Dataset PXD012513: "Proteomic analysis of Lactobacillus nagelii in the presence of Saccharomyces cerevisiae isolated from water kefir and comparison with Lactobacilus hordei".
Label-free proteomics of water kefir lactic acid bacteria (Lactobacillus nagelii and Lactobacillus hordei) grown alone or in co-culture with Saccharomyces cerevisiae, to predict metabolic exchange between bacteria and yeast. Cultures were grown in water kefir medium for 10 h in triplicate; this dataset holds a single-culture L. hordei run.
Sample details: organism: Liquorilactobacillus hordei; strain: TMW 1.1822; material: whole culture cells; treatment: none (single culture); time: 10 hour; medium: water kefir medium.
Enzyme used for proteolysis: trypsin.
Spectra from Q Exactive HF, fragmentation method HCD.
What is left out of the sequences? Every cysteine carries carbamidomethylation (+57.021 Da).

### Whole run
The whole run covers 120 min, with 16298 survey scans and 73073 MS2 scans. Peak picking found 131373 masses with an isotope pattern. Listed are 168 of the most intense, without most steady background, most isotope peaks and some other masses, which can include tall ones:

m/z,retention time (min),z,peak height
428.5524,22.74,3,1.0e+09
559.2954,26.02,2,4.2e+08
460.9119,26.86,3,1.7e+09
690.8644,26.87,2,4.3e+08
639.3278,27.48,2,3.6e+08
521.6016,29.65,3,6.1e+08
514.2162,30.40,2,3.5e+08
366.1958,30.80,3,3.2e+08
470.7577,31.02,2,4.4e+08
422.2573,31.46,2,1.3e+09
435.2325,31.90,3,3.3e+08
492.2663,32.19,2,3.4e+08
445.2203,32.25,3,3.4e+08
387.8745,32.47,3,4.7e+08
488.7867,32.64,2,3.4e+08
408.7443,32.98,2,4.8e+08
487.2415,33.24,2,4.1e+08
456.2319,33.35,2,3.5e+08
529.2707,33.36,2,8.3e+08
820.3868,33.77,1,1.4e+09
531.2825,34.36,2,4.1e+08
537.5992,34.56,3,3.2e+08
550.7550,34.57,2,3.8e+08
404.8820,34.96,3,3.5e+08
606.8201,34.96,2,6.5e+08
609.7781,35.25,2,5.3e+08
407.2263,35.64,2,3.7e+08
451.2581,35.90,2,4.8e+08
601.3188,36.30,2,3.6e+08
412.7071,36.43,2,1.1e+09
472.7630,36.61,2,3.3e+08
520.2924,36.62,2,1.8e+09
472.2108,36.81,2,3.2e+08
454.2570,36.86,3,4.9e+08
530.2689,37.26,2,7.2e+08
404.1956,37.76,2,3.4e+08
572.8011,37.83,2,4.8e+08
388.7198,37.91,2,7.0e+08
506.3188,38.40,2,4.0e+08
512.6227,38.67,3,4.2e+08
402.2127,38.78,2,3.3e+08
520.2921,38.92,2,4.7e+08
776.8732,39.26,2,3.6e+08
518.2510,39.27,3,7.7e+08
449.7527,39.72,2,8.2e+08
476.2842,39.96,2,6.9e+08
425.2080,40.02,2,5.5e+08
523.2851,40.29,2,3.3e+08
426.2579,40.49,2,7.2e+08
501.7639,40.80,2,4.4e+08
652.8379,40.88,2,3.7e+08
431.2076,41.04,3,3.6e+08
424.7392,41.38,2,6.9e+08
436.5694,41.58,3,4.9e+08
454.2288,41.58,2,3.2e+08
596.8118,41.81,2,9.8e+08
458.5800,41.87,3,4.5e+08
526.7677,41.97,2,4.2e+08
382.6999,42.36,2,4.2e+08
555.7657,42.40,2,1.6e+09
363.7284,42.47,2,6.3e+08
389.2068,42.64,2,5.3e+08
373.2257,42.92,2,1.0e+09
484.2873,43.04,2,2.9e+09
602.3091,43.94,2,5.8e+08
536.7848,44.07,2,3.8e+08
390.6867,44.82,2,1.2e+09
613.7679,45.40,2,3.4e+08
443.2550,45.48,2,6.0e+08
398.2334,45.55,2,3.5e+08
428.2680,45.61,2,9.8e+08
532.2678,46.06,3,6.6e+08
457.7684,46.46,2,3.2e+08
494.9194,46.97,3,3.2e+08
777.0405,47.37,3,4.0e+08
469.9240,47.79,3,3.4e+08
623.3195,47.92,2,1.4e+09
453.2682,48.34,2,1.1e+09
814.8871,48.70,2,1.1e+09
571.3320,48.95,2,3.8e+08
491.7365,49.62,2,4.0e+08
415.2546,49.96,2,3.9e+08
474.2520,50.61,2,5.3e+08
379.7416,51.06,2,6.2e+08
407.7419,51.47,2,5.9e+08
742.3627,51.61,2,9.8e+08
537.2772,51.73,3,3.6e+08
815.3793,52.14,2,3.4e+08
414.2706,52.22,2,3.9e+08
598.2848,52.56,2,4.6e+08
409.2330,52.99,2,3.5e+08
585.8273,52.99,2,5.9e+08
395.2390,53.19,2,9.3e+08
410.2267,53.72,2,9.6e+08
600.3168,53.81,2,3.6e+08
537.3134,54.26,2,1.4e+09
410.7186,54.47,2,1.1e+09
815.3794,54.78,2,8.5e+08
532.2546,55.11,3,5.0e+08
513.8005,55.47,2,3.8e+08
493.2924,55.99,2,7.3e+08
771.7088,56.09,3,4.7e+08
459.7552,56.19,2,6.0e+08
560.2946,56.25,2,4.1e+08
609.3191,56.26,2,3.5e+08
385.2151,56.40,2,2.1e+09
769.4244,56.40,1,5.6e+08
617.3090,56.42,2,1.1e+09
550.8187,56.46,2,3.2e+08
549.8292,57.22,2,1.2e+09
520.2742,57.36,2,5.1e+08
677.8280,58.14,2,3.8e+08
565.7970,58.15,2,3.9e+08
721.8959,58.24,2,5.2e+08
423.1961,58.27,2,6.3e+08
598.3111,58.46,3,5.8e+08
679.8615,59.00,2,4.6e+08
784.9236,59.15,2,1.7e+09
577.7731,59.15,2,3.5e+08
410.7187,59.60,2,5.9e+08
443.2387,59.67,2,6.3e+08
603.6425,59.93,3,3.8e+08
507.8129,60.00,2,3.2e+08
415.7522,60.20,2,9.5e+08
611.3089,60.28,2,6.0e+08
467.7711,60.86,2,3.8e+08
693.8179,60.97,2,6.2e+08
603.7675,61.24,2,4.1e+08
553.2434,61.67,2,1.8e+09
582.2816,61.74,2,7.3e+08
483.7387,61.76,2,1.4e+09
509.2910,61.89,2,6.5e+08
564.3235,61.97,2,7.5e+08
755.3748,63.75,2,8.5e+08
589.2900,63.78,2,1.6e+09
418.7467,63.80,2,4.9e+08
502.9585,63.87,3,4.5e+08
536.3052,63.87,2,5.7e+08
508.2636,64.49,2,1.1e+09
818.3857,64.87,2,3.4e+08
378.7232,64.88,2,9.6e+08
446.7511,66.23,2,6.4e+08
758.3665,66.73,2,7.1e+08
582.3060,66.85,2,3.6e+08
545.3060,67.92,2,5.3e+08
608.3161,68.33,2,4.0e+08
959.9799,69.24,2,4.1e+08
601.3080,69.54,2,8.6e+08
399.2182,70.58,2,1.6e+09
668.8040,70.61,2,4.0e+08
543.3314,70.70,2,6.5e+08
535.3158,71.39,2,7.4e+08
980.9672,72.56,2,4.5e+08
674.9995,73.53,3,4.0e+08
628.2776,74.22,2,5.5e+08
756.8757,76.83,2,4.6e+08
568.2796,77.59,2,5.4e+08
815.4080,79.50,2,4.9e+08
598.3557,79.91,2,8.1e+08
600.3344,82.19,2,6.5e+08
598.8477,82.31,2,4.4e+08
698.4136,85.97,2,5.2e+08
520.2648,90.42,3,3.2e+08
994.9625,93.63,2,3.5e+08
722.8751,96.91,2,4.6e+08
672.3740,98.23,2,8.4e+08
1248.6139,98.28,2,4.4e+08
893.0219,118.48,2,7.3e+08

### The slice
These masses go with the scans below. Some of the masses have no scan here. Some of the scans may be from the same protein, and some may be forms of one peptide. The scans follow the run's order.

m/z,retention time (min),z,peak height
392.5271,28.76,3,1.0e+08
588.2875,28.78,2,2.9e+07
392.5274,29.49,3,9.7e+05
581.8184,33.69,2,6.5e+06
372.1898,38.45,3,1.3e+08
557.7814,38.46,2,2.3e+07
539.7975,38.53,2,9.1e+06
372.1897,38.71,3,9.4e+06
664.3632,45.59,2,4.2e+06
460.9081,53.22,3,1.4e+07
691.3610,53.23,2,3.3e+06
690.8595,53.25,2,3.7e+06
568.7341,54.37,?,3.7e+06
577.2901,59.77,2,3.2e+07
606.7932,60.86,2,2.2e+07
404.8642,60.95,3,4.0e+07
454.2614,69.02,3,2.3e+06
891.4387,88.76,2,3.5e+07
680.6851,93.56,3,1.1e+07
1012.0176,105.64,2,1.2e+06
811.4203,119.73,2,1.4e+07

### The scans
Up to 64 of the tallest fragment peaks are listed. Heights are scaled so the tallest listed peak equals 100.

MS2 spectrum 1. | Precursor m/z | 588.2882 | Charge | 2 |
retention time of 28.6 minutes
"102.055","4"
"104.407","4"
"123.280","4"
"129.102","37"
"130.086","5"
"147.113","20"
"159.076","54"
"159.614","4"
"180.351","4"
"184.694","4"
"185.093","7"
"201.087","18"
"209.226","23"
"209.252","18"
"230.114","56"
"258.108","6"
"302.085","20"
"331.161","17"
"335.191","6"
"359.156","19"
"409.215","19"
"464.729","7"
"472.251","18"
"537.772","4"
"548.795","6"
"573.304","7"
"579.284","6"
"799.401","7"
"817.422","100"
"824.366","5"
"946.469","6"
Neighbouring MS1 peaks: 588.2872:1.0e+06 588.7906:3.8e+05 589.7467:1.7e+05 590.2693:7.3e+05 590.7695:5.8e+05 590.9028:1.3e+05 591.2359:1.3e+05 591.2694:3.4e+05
Interpretation: TGAEPFTHTSK (prob. 99%)
From: Peptidase M24 family protein (BSQ49_08325, A0A3Q8CCN5, Liquorilactobacillus hordei)
Ion assignments: 817.42 [y7]; 230.11 [b3]; 159.08 [b2]; 129.10 [y1-H2O]; 147.11 [y1]; 409.22 [y7++]; 359.16 [b4]; 472.25 [y4]; 201.09 [int AE]; 331.16 [a4]; 573.30 [y5]; 464.73 [y8-H2O++]; 799.40 [y7-H2O]; 258.11 [int GAE]; 335.19 [y3]; 946.47 [y8]; 579.28 [prec-H2O++]; 130.09 [y1-NH3]; 102.06 [immonium E]; 537.77 [y10++]

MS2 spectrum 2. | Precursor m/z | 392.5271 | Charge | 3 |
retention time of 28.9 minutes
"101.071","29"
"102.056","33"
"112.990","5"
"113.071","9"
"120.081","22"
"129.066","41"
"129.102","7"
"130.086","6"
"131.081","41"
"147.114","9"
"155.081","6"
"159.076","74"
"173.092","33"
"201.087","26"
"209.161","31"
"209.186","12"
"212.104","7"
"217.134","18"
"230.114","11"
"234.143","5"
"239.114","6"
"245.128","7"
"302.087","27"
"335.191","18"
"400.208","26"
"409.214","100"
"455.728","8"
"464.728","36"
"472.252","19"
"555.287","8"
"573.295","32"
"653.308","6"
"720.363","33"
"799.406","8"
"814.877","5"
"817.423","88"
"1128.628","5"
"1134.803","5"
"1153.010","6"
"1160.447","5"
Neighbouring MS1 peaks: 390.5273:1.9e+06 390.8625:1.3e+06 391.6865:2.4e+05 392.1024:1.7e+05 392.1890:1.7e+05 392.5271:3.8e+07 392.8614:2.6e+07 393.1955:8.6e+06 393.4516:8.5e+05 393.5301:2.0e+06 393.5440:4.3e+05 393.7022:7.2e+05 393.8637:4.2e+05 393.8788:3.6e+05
Same neutral mass as scan 1, at another charge and at about the same time. The peaks in common include scan 1's b2, b3, y1, y3, y4, y5, y7 and y7++.
Interpretation: TGAEPFTHTSK (prob. 99%)
From: Peptidase M24 family protein (BSQ49_08325, A0A3Q8CCN5, Liquorilactobacillus hordei)
Ion assignments: 409.21 [y7++]; 817.42 [y7]; 159.08 [b2]; 129.07 [int GA]; 131.08 [a2]; 464.73 [y8-H2O++]; 102.06 [immonium E]; 720.36 [y6]; 173.09 [int AE-CO]; 573.30 [y5]; 101.07 [int GA-CO]; 400.21 [y7-H2O++]; 201.09 [int AE]; 120.08 [immonium F]; 472.25 [y4]; 217.13 [int PF-CO]; 335.19 [y3]; 230.11 [b3]; 147.11 [y1]; 799.41 [y7-H2O]; 555.29 [y5-H2O]; 129.10 [y1-H2O]; 212.10 [b3-H2O]; 245.13 [int PF]; 239.11 [int TH]; 130.09 [y1-NH3]; 234.14 [y2]

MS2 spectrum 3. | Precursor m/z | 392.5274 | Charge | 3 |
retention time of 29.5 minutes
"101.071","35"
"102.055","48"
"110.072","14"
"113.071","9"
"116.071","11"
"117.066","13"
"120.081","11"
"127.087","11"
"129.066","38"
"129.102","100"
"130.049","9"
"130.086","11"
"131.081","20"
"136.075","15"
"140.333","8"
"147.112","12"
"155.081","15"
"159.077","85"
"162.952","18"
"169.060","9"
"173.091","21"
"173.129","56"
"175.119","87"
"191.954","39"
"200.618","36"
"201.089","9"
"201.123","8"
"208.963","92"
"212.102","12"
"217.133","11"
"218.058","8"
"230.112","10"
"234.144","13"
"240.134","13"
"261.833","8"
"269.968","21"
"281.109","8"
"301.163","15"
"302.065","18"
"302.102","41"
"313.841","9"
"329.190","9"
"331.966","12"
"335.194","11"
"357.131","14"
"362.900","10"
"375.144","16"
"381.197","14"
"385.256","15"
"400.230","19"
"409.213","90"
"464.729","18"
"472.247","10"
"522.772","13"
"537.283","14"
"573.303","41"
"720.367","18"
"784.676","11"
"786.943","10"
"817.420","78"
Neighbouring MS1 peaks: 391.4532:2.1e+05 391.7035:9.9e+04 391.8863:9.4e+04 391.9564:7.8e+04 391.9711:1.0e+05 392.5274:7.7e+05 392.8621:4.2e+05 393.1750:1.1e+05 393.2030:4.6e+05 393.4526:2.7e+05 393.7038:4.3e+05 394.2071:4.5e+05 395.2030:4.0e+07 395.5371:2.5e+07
Same precursor as scan 2. Shared peaks include that scan's y1, y2, y3, y4, y5, y6, y7 and y7++.
Interpretation: TGAEPFTHTSK (prob. 99%)
From: Peptidase M24 family protein (BSQ49_08325, A0A3Q8CCN5, Liquorilactobacillus hordei)
Ion assignments: 129.10 [y1-H2O]; 409.21 [y7++]; 159.08 [b2]; 817.42 [y7]; 102.06 [immonium E]; 573.30 [y5]; 131.08 [a2]; 720.37 [y6]; 464.73 [y8-H2O++]; 110.07 [immonium H]; 234.14 [y2]; 147.11 [y1]; 212.10 [b3-H2O]; 120.08 [immonium F]; 335.19 [y3]; 130.09 [y1-NH3]; 230.11 [b3]; 472.25 [y4]

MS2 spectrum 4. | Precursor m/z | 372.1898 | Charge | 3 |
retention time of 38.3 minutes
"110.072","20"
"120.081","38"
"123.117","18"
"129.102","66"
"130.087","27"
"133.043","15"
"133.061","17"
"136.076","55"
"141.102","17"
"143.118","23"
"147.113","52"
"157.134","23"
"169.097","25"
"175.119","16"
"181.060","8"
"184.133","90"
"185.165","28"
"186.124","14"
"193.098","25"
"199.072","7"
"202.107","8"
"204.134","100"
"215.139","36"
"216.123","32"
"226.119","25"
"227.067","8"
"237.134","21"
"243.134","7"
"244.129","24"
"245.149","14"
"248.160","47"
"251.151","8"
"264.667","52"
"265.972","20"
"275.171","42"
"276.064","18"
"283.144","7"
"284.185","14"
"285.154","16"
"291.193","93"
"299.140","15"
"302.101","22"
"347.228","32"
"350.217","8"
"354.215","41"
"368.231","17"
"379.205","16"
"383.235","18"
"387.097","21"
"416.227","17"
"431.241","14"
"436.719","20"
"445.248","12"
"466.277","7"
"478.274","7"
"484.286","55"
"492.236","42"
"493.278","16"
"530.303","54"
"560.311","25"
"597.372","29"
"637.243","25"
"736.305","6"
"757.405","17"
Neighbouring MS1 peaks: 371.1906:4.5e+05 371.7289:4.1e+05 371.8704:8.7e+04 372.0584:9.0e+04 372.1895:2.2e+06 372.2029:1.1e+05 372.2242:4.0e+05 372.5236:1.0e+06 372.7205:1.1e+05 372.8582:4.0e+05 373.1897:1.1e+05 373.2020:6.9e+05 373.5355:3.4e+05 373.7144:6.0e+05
Interpretation: IEDCIHVTK (prob. 99%)
From: Peptidase M24 family protein (BSQ49_08325, A0A3Q8CCN5, Liquorilactobacillus hordei)
Ion assignments: 129.10 [y1-H2O]; 484.29 [y4]; 147.11 [y1]; 248.16 [y2]; 492.24 [y8-H2O++]; 215.14 [a2]; 347.23 [y3]; 597.37 [y5]; 130.09 [y1-NH3]; 110.07 [immonium H]; 436.72 [y7++]; 757.41 [y6]; 379.21 [y6++]; 133.04 [immonium C(cam)]; 350.22 [int IHV]; 466.28 [y4-H2O]; 243.13 [b2]

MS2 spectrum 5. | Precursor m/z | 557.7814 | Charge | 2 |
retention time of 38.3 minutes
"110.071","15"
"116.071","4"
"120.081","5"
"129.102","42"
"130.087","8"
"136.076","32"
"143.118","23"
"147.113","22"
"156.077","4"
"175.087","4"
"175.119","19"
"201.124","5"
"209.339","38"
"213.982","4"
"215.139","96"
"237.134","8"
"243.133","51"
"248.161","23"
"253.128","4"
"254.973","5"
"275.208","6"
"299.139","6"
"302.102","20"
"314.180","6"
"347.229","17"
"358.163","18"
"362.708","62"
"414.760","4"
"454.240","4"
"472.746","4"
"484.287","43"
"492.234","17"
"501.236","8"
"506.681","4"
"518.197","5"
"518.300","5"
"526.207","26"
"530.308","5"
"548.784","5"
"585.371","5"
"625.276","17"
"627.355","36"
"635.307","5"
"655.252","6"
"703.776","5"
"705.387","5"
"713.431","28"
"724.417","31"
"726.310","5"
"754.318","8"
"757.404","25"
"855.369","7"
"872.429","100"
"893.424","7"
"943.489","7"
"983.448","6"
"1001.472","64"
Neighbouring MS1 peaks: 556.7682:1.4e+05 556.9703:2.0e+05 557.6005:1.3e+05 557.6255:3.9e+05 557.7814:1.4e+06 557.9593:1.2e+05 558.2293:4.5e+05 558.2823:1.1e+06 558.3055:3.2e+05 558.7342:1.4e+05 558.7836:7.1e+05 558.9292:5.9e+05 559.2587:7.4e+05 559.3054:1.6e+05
The same neutral mass as scan 4, in a different charge state and at about the same time. Recurring here: scan 4's b2, y1, y2, y3, y4 and y6.
Interpretation: IEDCIHVTK (prob. 99%)
From: Peptidase M24 family protein (BSQ49_08325, A0A3Q8CCN5, Liquorilactobacillus hordei)
Ion assignments: 872.43 [y7]; 215.14 [a2]; 1001.47 [y8]; 243.13 [b2]; 484.29 [y4]; 129.10 [y1-H2O]; 526.21 [int DCIH]; 757.40 [y6]; 248.16 [y2]; 147.11 [y1]; 358.16 [b3]; 347.23 [y3]; 492.23 [y8-H2O++]; 110.07 [immonium H]; 130.09 [y1-NH3]; 501.24 [y8++]; 237.13 [int HV]; 518.20 [b4]; 201.12 [int VT]

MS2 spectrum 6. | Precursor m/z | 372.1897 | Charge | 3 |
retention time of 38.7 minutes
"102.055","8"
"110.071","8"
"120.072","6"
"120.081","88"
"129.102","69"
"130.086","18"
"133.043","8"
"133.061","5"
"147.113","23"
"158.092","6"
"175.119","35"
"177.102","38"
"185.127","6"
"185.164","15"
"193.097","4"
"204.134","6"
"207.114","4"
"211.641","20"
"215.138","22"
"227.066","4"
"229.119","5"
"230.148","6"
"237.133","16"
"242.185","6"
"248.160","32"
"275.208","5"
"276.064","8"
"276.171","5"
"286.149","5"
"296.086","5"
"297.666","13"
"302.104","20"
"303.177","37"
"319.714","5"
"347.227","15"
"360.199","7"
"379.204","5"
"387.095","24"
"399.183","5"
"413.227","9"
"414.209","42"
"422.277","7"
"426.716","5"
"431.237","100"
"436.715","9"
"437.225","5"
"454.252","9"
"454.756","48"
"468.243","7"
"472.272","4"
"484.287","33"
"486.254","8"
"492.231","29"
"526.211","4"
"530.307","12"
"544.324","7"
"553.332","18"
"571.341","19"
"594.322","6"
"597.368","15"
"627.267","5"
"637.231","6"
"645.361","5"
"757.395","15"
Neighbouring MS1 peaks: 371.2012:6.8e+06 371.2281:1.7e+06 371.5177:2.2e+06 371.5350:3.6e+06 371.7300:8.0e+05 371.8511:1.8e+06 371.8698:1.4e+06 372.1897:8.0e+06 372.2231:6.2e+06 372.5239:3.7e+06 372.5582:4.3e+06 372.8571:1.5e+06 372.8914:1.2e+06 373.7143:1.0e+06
Same precursor as scan 4 and at about the same time. The peaks in common include scan 4's y1, y2, y3, y4, y5, y6, y6++ and y7++.
Interpretation: IEDCIHVTK (prob. 99%)
From: Peptidase M24 family protein (BSQ49_08325, A0A3Q8CCN5, Liquorilactobacillus hordei)
Ion assignments: 129.10 [y1-H2O]; 484.29 [y4]; 248.16 [y2]; 492.23 [y8-H2O++]; 147.11 [y1]; 215.14 [a2]; 130.09 [y1-NH3]; 347.23 [y3]; 597.37 [y5]; 757.40 [y6]; 436.72 [y7++]; 110.07 [immonium H]; 102.06 [immonium E]; 133.04 [immonium C(cam)]; 230.15 [y2-H2O]; 379.20 [y6++]

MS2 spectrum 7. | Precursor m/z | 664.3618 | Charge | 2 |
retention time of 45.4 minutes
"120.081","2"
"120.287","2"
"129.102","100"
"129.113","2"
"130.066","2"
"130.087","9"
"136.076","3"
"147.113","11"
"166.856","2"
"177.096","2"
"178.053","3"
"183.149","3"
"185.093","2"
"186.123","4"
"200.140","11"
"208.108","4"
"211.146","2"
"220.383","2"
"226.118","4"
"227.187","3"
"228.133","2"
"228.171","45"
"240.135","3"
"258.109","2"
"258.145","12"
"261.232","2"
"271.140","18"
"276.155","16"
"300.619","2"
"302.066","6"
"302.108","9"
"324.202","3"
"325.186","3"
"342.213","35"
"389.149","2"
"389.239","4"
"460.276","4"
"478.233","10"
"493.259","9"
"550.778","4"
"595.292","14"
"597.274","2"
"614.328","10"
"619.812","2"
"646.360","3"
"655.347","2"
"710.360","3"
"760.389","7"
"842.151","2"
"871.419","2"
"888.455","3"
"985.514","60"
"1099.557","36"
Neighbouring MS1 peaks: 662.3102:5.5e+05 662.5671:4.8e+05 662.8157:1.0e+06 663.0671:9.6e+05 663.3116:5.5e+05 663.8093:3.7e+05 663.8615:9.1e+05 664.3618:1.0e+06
Interpretation: VKNPQNWAIEK isolated at M+1 (prob. 99%)
From: Peptidase M24 family protein (BSQ49_08325, A0A3Q8CCN5, Liquorilactobacillus hordei)
Ion assignments: 129.10 [y1-H2O]; 985.51 [y8]; 228.17 [b2]; 1099.56 [y9]; 342.21 [b3]; 276.16 [y2]; 258.15 [y2-H2O]; 147.11 [y1]; 614.33 [y10++]; 493.26 [y8++]; 130.09 [y1-NH3]; 460.28 [y4]; 389.24 [y3]; 226.12 [int PQ]; 646.36 [y5]; 325.19 [b3-NH3]; 324.20 [b3-H2O]; 710.36 [int PQNWAI]; 888.46 [y7]; 597.27 [int PQNWA]; 655.35 [prec-NH3++]; 211.15 [b2-NH3]

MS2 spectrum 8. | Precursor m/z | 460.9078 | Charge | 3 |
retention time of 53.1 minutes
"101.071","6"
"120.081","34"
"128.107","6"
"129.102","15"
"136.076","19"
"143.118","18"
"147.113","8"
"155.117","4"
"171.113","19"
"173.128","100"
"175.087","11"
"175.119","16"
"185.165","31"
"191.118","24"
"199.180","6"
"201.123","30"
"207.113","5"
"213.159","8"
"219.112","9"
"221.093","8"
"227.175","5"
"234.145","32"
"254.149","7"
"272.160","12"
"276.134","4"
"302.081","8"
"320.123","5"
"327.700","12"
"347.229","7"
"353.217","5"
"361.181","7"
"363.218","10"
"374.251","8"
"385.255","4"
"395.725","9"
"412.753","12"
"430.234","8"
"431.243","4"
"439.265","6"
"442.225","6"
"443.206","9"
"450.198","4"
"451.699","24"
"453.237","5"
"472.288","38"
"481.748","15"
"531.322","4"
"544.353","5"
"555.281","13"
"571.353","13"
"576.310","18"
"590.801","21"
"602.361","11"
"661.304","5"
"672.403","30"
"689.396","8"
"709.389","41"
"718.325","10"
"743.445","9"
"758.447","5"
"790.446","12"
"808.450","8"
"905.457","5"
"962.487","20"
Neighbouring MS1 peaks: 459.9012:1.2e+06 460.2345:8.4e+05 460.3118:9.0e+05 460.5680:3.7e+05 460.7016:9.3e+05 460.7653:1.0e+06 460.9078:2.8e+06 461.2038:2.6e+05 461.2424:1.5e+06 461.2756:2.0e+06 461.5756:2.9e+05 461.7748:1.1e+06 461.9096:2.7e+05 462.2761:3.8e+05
Interpretation: TVAFGDTLSDKAR (prob. 99%)
From: Peptidase M24 family protein (BSQ49_08325, A0A3Q8CCN5, Liquorilactobacillus hordei)
Ion assignments: 173.13 [a2]; 120.08 [immonium F]; 201.12 [b2]; 590.80 [y11++]; 962.49 [y9]; 576.31 [y5]; 175.12 [y1]; 481.75 [y9++]; 555.28 [y10++]; 272.16 [b3]; 790.45 [y7]; 395.73 [y7++]; 689.40 [y6]; 374.25 [y3]; 254.15 [b3-H2O]; 453.24 [y8++]; 320.12 [int FGD]; 276.13 [int AFG]

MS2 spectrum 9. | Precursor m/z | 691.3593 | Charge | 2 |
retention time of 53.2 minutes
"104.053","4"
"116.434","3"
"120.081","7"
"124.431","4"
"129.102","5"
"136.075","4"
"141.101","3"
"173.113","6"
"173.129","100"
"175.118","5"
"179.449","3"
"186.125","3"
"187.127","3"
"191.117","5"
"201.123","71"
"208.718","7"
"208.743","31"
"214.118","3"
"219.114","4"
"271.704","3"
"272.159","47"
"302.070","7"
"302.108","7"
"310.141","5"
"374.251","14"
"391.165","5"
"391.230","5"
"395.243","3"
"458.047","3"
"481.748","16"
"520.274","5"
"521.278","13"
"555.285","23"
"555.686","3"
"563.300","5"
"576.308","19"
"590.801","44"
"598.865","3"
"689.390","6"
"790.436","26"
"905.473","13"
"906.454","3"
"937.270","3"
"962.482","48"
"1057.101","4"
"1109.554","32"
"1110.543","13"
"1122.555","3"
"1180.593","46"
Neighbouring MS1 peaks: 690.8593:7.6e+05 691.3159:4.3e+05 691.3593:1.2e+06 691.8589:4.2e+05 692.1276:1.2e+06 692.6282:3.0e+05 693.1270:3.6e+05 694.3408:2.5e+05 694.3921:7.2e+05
Interpretation: TVAFGDTLSDKAR isolated at M+1 (prob. 99%)
From: Peptidase M24 family protein (BSQ49_08325, A0A3Q8CCN5, Liquorilactobacillus hordei)
Ion assignments: 173.13 [a2]; 201.12 [b2]; 962.48 [y9]; 272.16 [b3]; 1180.59 [y11]; 590.80 [y11++]; 1109.55 [y10]; 790.44 [y7]; 555.29 [y10++]; 576.31 [y5]; 481.75 [y9++]; 374.25 [y3]; 905.47 [y8]; 120.08 [immonium F]; 689.39 [y6]; 175.12 [y1]; 191.12 [int AF-CO]; 219.11 [int AF]

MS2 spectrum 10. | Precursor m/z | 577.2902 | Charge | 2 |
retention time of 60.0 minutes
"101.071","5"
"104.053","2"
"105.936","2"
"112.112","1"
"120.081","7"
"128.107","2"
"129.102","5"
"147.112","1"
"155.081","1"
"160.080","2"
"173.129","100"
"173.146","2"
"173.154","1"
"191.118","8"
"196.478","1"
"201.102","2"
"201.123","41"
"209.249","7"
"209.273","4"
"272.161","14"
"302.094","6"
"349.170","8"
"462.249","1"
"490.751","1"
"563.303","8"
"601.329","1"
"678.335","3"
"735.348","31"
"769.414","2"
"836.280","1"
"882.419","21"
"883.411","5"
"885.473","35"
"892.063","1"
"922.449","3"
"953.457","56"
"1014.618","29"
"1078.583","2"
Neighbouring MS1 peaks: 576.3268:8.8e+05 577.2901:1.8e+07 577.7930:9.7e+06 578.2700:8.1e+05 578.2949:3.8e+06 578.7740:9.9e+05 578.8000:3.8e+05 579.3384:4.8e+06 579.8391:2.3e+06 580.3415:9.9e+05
Compared with scan 8, this peptide measures about 227.14 Da lighter. Shared peaks include that scan's b2 and b3. Moved by the same mass: that scan's y3 to 147.11 (y1 here), y5 to 349.17 (y3 here), y6 to 462.25 (y4 here), y7 to 563.30 (y5 here), y9 to 735.35 (y7 here).
Interpretation: TVAFGDTLSDK (prob. 99%)
From: Peptidase M24 family protein (BSQ49_08325, A0A3Q8CCN5, Liquorilactobacillus hordei)
Ion assignments: 173.13 [a2]; 953.46 [y9]; 201.12 [b2]; 735.35 [y7]; 882.42 [y8]; 272.16 [b3]; 563.30 [y5]; 349.17 [y3]; 120.08 [immonium F]; 129.10 [y1-H2O]; 678.34 [y6]; 147.11 [y1]; 462.25 [y4]

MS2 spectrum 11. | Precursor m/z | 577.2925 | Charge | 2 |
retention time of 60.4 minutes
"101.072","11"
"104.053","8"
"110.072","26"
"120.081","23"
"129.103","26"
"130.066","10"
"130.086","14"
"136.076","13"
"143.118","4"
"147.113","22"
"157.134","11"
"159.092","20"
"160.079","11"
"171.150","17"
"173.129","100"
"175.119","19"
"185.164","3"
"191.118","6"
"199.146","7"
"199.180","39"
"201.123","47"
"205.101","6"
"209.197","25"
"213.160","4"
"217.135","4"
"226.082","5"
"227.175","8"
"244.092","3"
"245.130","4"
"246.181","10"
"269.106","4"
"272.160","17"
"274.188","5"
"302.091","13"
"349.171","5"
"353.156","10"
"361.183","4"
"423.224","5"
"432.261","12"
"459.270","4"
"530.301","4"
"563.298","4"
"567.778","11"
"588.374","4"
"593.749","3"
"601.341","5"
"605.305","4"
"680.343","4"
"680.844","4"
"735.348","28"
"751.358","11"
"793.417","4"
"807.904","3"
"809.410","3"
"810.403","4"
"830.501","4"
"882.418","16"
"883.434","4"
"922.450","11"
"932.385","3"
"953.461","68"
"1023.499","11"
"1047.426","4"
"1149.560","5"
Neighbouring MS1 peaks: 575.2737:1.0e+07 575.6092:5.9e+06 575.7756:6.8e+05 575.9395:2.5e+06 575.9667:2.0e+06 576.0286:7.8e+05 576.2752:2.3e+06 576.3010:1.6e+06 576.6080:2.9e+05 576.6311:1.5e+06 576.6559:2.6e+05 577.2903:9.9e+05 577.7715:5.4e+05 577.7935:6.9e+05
Same precursor as scan 10 and at about the same time. The peaks in common include scan 10's b2, b3, y1, y3, y5, y7, y8 and y9.
Interpretation: TVAFGDTLSDK (prob. 99%)
From: Peptidase M24 family protein (BSQ49_08325, A0A3Q8CCN5, Liquorilactobacillus hordei)
Ion assignments: 173.13 [a2]; 953.46 [y9]; 201.12 [b2]; 735.35 [y7]; 129.10 [y1-H2O]; 120.08 [immonium F]; 147.11 [y1]; 272.16 [b3]; 882.42 [y8]; 130.09 [y1-NH3]; 349.17 [y3]; 563.30 [y5]

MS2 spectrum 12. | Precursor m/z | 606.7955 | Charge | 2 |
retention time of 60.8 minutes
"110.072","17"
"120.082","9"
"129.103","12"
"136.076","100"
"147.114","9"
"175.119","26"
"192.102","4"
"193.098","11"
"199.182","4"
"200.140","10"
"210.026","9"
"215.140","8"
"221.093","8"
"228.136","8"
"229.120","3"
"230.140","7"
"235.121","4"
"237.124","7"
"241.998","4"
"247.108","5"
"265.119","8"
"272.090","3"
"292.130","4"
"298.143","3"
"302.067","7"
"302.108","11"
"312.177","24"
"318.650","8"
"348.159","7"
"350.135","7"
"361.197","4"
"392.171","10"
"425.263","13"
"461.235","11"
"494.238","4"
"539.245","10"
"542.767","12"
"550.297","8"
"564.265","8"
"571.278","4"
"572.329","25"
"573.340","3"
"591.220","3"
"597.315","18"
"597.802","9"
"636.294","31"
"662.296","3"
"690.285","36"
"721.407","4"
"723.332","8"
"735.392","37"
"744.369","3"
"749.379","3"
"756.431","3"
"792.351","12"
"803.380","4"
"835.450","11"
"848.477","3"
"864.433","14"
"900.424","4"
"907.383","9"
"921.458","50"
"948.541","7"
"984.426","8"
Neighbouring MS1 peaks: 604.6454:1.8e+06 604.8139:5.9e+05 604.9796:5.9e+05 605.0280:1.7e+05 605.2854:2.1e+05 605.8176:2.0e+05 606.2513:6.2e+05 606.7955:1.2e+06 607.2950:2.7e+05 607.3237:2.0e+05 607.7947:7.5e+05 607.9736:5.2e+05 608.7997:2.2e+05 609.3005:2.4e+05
Interpretation: AGYGEYFIHR (prob. 99%)
From: Peptidase M24 family protein (BSQ49_08325, A0A3Q8CCN5, Liquorilactobacillus hordei)
Ion assignments: 136.08 [immonium Y]; 921.46 [y7]; 735.39 [y5]; 175.12 [y1]; 572.33 [y4]; 312.18 [y2]; 110.07 [immonium H]; 864.43 [y6]; 425.26 [y3]; 542.77 [y8++]; 461.24 [y7++]; 193.10 [int GY-CO]; 120.08 [immonium F]; 221.09 [int GY]; 350.14 [int YGE]; 571.28 [y9++]; 292.13 [b3]

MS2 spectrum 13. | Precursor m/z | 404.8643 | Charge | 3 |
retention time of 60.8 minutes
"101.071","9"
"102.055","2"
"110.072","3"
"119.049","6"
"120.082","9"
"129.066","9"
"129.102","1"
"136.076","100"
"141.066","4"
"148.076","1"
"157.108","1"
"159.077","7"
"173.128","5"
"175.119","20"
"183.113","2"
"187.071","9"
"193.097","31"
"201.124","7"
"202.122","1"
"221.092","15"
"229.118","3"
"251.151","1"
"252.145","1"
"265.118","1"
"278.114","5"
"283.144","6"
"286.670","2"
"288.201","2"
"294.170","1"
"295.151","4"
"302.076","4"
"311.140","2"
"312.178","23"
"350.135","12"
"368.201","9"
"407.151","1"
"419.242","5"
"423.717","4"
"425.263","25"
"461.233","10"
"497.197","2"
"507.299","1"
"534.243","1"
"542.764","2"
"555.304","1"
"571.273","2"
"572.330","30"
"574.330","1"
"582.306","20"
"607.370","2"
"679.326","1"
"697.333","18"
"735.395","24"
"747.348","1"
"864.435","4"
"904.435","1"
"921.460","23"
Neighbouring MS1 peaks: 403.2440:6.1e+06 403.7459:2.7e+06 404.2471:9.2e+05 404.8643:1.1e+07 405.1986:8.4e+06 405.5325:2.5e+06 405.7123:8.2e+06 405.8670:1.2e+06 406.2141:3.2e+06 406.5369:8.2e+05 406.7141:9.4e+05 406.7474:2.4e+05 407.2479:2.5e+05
The same neutral mass as scan 12, at another charge and at about the same time. Shared peaks include that scan's y3, y4, y5, y6, y7, y7++, y8++ and y9++.
Interpretation: AGYGEYFIHR (prob. 99%)
From: Peptidase M24 family protein (BSQ49_08325, A0A3Q8CCN5, Liquorilactobacillus hordei)
Ion assignments: 136.08 [immonium Y]; 193.10 [int GY-CO]; 572.33 [y4]; 425.26 [y3]; 735.40 [y5]; 312.18 [y2]; 921.46 [y7]; 175.12 [y1]; 221.09 [int GY]; 350.14 [int YGE]; 461.23 [y7++]; 120.08 [immonium F]; 129.07 [b2]; 101.07 [a2]; 368.20 [y5++]; 187.07 [int GE]; 159.08 [int GE-CO]; 283.14 [int YF-CO]; 278.11 [int GYG]; 423.72 [y6-H2O++]; 864.44 [y6]; 295.15 [y2-NH3]; 110.07 [immonium H]; 311.14 [int YF]; 542.76 [y8++]; 102.06 [immonium E]; 571.27 [y9++]; 286.67 [y4++]; 904.44 [y7-NH3]; 294.17 [y2-H2O]; 555.30 [y4-NH3]; 251.15 [int IH]; 157.11 [y1-H2O]

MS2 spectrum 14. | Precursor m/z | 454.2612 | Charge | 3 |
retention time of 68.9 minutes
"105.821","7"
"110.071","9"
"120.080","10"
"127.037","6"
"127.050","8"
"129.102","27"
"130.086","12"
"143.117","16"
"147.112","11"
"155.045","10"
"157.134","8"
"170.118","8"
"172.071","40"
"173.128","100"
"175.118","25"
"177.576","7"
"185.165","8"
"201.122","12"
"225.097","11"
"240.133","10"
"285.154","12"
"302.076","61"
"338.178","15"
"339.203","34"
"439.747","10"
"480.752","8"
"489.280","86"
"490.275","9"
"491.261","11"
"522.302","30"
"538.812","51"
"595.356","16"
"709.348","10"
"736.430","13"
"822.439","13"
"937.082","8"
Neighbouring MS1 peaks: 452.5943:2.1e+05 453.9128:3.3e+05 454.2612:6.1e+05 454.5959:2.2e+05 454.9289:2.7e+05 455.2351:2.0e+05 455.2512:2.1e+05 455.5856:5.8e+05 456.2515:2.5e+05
Interpretation: GNLVVGRFETIR (prob. 90%)
From: Peptidase M24 family protein (BSQ49_08325, A0A3Q8CCN5, Liquorilactobacillus hordei)
Ion assignments: 489.28 [y8++]; 538.81 [y9++]; 172.07 [b2]; 522.30 [b6-H2O]; 175.12 [y1]; 595.36 [y10++]; 285.15 [b3]; 155.05 [b2-NH3]; 120.08 [immonium F]; 439.75 [y7++]

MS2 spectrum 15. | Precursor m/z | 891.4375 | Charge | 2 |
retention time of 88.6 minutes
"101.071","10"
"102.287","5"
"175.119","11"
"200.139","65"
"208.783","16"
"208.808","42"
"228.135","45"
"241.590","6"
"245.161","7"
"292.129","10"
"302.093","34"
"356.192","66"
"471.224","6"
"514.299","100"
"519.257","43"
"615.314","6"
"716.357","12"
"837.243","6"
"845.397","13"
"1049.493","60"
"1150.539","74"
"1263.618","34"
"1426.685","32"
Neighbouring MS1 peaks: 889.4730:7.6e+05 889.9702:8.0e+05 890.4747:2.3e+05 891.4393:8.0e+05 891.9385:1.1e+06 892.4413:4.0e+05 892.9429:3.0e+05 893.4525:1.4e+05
Interpretation: NIQYLTGFESDPIER (prob. 99%)
From: Peptidase M24 family protein (BSQ49_08325, A0A3Q8CCN5, Liquorilactobacillus hordei)
Ion assignments: 514.30 [y4]; 1150.54 [y10]; 356.19 [b3]; 200.14 [a2]; 1049.49 [y9]; 228.14 [b2]; 519.26 [b4]; 1263.62 [y11]; 1426.69 [y12]; 845.40 [y7]; 716.36 [y6]; 175.12 [y1]; 101.07 [immonium Q]; 292.13 [int QY]; 615.31 [b5-NH3]

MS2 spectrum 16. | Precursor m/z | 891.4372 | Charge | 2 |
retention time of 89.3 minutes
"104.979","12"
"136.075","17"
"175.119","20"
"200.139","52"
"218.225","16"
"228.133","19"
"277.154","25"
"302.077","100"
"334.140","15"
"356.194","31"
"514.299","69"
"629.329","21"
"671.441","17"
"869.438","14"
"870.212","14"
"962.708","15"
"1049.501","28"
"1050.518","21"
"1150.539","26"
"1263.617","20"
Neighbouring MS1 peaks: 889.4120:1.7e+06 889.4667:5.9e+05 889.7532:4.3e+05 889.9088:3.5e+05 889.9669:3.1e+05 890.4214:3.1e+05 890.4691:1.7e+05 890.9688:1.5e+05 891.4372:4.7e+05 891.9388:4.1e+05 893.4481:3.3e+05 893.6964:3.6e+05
Same precursor as scan 15. Recurring here: that scan's b2, b3, y1, y4, y9, y10 and y11.
Interpretation: NIQYLTGFESDPIER (prob. 99%)
From: Peptidase M24 family protein (BSQ49_08325, A0A3Q8CCN5, Liquorilactobacillus hordei)
Ion assignments: 514.30 [y4]; 200.14 [a2]; 356.19 [b3]; 1049.50 [y9]; 1150.54 [y10]; 277.15 [int YL]; 629.33 [y5]; 175.12 [y1]; 1263.62 [y11]; 228.13 [b2]; 136.08 [immonium Y]; 334.14 [int GFE]

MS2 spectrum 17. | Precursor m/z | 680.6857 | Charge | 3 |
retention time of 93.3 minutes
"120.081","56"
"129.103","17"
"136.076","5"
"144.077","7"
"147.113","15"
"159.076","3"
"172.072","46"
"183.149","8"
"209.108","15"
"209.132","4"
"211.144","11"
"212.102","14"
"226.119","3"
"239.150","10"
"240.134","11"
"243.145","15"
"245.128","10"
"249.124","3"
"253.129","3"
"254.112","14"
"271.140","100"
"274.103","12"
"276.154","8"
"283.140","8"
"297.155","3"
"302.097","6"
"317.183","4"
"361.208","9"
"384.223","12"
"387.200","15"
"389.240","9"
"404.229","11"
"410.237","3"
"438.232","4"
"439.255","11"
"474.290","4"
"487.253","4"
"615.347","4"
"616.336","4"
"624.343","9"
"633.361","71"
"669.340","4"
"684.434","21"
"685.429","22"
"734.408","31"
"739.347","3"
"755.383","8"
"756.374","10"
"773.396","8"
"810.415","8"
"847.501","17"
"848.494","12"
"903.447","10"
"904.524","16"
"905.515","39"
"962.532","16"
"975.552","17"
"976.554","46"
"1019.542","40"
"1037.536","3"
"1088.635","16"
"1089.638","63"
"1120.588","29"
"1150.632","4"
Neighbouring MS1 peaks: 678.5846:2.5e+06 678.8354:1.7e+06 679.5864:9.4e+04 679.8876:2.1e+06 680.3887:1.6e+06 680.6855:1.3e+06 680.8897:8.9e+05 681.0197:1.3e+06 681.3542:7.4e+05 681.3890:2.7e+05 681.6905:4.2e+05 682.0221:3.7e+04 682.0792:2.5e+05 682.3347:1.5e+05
Interpretation: QKFPNASFTGDLTPFIEK (prob. 99%)
From: Peptidase M24 family protein (BSQ49_08325, A0A3Q8CCN5, Liquorilactobacillus hordei)
Ion assignments: 633.36 [y5]; 120.08 [b2-H2O++]; 1019.54 [y9]; 734.41 [y6]; 1120.59 [y10]; 847.50 [y7]; 129.10 [y1-H2O]; 387.20 [b7++]; 147.11 [y1]; 274.10 [int TGD]; 404.23 [b3]; 240.13 [b2-NH3]; 239.15 [b2-H2O]; 756.37 [b7-NH3]; 389.24 [y3]; 276.15 [y2]; 283.14 [int PNA]; 755.38 [b7-H2O]; 773.40 [b7]; 487.25 [int PFIE]; 317.18 [y5++]; 616.34 [y5-NH3]; 615.35 [y5-H2O]; 669.34 [b6-NH3]
Likely co-fragmented peptide: NGVLAGYPLIDVK/2 at m/z 679.89, with 172.07 [b2]; 271.14 [b3]; 361.21 [y3]; 384.22 [b4]; 474.29 [y4]; 684.43 [y6]; 975.55 [y9]; 1088.64 [y10]

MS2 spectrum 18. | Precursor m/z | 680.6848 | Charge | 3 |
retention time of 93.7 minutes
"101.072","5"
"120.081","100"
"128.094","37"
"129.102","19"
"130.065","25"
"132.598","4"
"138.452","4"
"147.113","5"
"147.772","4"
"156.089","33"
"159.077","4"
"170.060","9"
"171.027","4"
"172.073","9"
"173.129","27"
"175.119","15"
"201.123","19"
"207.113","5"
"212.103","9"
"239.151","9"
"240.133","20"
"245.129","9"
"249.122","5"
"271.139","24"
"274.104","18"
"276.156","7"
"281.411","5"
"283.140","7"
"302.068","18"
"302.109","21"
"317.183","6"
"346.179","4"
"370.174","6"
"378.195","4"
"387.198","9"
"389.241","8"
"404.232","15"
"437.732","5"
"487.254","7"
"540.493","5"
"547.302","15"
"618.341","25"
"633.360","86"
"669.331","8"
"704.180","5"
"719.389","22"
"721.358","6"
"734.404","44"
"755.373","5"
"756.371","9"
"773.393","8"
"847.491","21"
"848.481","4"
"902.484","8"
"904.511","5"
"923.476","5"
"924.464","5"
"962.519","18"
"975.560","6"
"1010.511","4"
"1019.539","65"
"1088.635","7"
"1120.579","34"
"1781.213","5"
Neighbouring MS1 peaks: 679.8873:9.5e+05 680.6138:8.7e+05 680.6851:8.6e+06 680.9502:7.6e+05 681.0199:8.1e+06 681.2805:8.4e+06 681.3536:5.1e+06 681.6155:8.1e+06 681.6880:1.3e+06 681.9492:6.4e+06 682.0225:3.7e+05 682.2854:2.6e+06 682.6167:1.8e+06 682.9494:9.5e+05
The same precursor as scan 17 and at about the same time. The peaks in common include that scan's y2, y3, y5, y5++, y6, y7, y9 and y10.
Interpretation: QKFPNASFTGDLTPFIEK (prob. 99%)
From: Peptidase M24 family protein (BSQ49_08325, A0A3Q8CCN5, Liquorilactobacillus hordei)
Ion assignments: 120.08 [b2-H2O++]; 633.36 [y5]; 1019.54 [y9]; 734.40 [y6]; 1120.58 [y10]; 847.49 [y7]; 240.13 [b2-NH3]; 129.10 [y1-H2O]; 274.10 [int TGD]; 962.52 [y8]; 404.23 [b3]; 756.37 [b7-NH3]; 212.10 [int PN]; 245.13 [int FP]; 239.15 [b2-H2O]; 387.20 [b7++]; 389.24 [y3]; 669.33 [b6-NH3]; 773.39 [b7]; 276.16 [y2]; 487.25 [int PFIE]; 283.14 [int PNA]; 317.18 [y5++]; 370.17 [int PNAS]; 755.37 [b7-H2O]; 101.07 [a1]; 249.12 [int FT]; 147.11 [y1]; 159.08 [int AS]; 378.20 [b7-H2O++]

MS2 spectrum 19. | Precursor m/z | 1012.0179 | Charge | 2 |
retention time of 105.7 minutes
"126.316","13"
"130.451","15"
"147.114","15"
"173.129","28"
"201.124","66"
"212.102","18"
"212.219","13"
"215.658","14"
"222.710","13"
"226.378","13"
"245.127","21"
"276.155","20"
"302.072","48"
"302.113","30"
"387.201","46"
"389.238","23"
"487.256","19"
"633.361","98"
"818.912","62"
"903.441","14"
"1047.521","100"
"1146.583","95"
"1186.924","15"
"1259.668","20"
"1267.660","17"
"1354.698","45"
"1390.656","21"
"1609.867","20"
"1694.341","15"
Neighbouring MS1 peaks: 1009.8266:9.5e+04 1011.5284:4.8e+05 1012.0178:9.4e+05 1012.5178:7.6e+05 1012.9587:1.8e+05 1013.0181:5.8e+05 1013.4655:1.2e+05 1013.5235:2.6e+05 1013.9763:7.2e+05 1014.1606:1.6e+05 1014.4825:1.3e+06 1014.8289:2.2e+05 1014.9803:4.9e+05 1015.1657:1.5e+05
Against scan 18, this peptide measures about 17.01 Da lighter. Recurring here: scan 18's y1, y2, y3 and y5.
Interpretation: (pyro)-QKFPNASFTGDLTPFIEK (prob. 90%)
From: Peptidase M24 family protein (BSQ49_08325, A0A3Q8CCN5, Liquorilactobacillus hordei)
Ion assignments: 633.36 [y5]; 818.91 [y15++]; 387.20 [b3]; 1354.70 [y12]; 389.24 [y3]; 1390.66 [b13]; 276.16 [y2]; 487.26 [int PFIE]; 1267.66 [y11]; 147.11 [y1]; 903.44 [b8]

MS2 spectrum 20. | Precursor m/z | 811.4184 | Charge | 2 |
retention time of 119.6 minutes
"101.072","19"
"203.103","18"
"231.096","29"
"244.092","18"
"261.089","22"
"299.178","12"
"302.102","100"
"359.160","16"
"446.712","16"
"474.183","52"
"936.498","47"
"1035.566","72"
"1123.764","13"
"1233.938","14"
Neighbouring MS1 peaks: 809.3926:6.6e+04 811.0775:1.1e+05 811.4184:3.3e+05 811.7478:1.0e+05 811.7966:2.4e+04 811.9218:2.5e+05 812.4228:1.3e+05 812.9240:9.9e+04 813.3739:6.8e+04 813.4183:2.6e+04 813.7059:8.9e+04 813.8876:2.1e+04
Interpretation: TEQDIVAEIEYALK (prob. 90%)
From: Peptidase M24 family protein (BSQ49_08325, A0A3Q8CCN5, Liquorilactobacillus hordei)
Ion assignments: 1035.57 [y9]; 474.18 [b4]; 936.50 [y8]; 231.10 [b2]; 101.07 [immonium Q]; 203.10 [a2]; 244.09 [int QD]

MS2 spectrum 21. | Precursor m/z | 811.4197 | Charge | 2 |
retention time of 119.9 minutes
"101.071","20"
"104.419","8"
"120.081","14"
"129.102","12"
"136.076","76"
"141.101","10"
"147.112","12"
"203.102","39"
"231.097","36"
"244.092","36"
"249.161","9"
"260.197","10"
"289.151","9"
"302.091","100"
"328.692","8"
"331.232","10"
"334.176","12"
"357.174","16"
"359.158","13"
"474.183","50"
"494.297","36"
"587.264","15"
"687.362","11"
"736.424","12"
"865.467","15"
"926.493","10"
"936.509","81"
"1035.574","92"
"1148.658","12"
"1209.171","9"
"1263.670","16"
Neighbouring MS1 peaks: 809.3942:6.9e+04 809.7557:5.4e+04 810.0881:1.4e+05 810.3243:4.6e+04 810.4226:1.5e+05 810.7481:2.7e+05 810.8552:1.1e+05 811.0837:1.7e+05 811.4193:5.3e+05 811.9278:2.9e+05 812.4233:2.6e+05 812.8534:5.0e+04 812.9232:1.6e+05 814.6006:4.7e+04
Same precursor as scan 20 and at about the same time. The peaks in common include scan 20's b2, b4, y8 and y9.
Interpretation: TEQDIVAEIEYALK (prob. 99%)
From: Peptidase M24 family protein (BSQ49_08325, A0A3Q8CCN5, Liquorilactobacillus hordei)
Ion assignments: 1035.57 [y9]; 936.51 [y8]; 136.08 [immonium Y]; 474.18 [b4]; 203.10 [a2]; 494.30 [y4]; 231.10 [b2]; 244.09 [int QD]; 101.07 [immonium Q]; 1263.67 [y11]; 865.47 [y7]; 587.26 [b5]; 359.16 [b3]; 129.10 [y1-H2O]; 1148.66 [y10]; 736.42 [y6]; 147.11 [y1]; 687.36 [y12-H2O++]; 331.23 [y3]; 260.20 [y2]

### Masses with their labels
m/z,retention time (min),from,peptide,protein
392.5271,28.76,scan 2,TGAEPFTHTSK,Peptidase M24 family protein (A0A3Q8CCN5)
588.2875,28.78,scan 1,TGAEPFTHTSK,Peptidase M24 family protein (A0A3Q8CCN5)
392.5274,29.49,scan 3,TGAEPFTHTSK,Peptidase M24 family protein (A0A3Q8CCN5)
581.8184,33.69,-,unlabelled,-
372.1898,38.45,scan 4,IEDCIHVTK,Peptidase M24 family protein (A0A3Q8CCN5)
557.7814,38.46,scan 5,IEDCIHVTK,Peptidase M24 family protein (A0A3Q8CCN5)
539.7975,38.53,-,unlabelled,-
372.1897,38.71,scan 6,IEDCIHVTK,Peptidase M24 family protein (A0A3Q8CCN5)
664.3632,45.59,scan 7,VKNPQNWAIEK isolated at M+1,Peptidase M24 family protein (A0A3Q8CCN5)
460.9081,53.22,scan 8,TVAFGDTLSDKAR,Peptidase M24 family protein (A0A3Q8CCN5)
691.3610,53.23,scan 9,TVAFGDTLSDKAR isolated at M+1,Peptidase M24 family protein (A0A3Q8CCN5)
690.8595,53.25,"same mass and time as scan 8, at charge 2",TVAFGDTLSDKAR,Peptidase M24 family protein (A0A3Q8CCN5)
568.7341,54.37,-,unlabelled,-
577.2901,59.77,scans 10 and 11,TVAFGDTLSDK,Peptidase M24 family protein (A0A3Q8CCN5)
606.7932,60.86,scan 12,AGYGEYFIHR,Peptidase M24 family protein (A0A3Q8CCN5)
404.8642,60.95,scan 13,AGYGEYFIHR,Peptidase M24 family protein (A0A3Q8CCN5)
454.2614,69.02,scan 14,GNLVVGRFETIR,Peptidase M24 family protein (A0A3Q8CCN5)
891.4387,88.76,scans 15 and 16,NIQYLTGFESDPIER,Peptidase M24 family protein (A0A3Q8CCN5)
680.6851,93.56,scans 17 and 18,QKFPNASFTGDLTPFIEK,Peptidase M24 family protein (A0A3Q8CCN5)
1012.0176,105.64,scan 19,(pyro)-QKFPNASFTGDLTPFIEK,Peptidase M24 family protein (A0A3Q8CCN5)
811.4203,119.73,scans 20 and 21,TEQDIVAEIEYALK,Peptidase M24 family protein (A0A3Q8CCN5)

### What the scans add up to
- Scans 1, 2, 3, 4, 5, 6, 7, 8, 9, 10, 11, 12, 13, 14, 15, 16, 17, 18, 19, 20 and 21: 10 peptides of Peptidase M24 family protein (BSQ49_08325, A0A3Q8CCN5, Liquorilactobacillus hordei). These scans cover residues 26-40, 94-134, 170-183, 238-250, 287-296 and 341-360 of its 368 residues.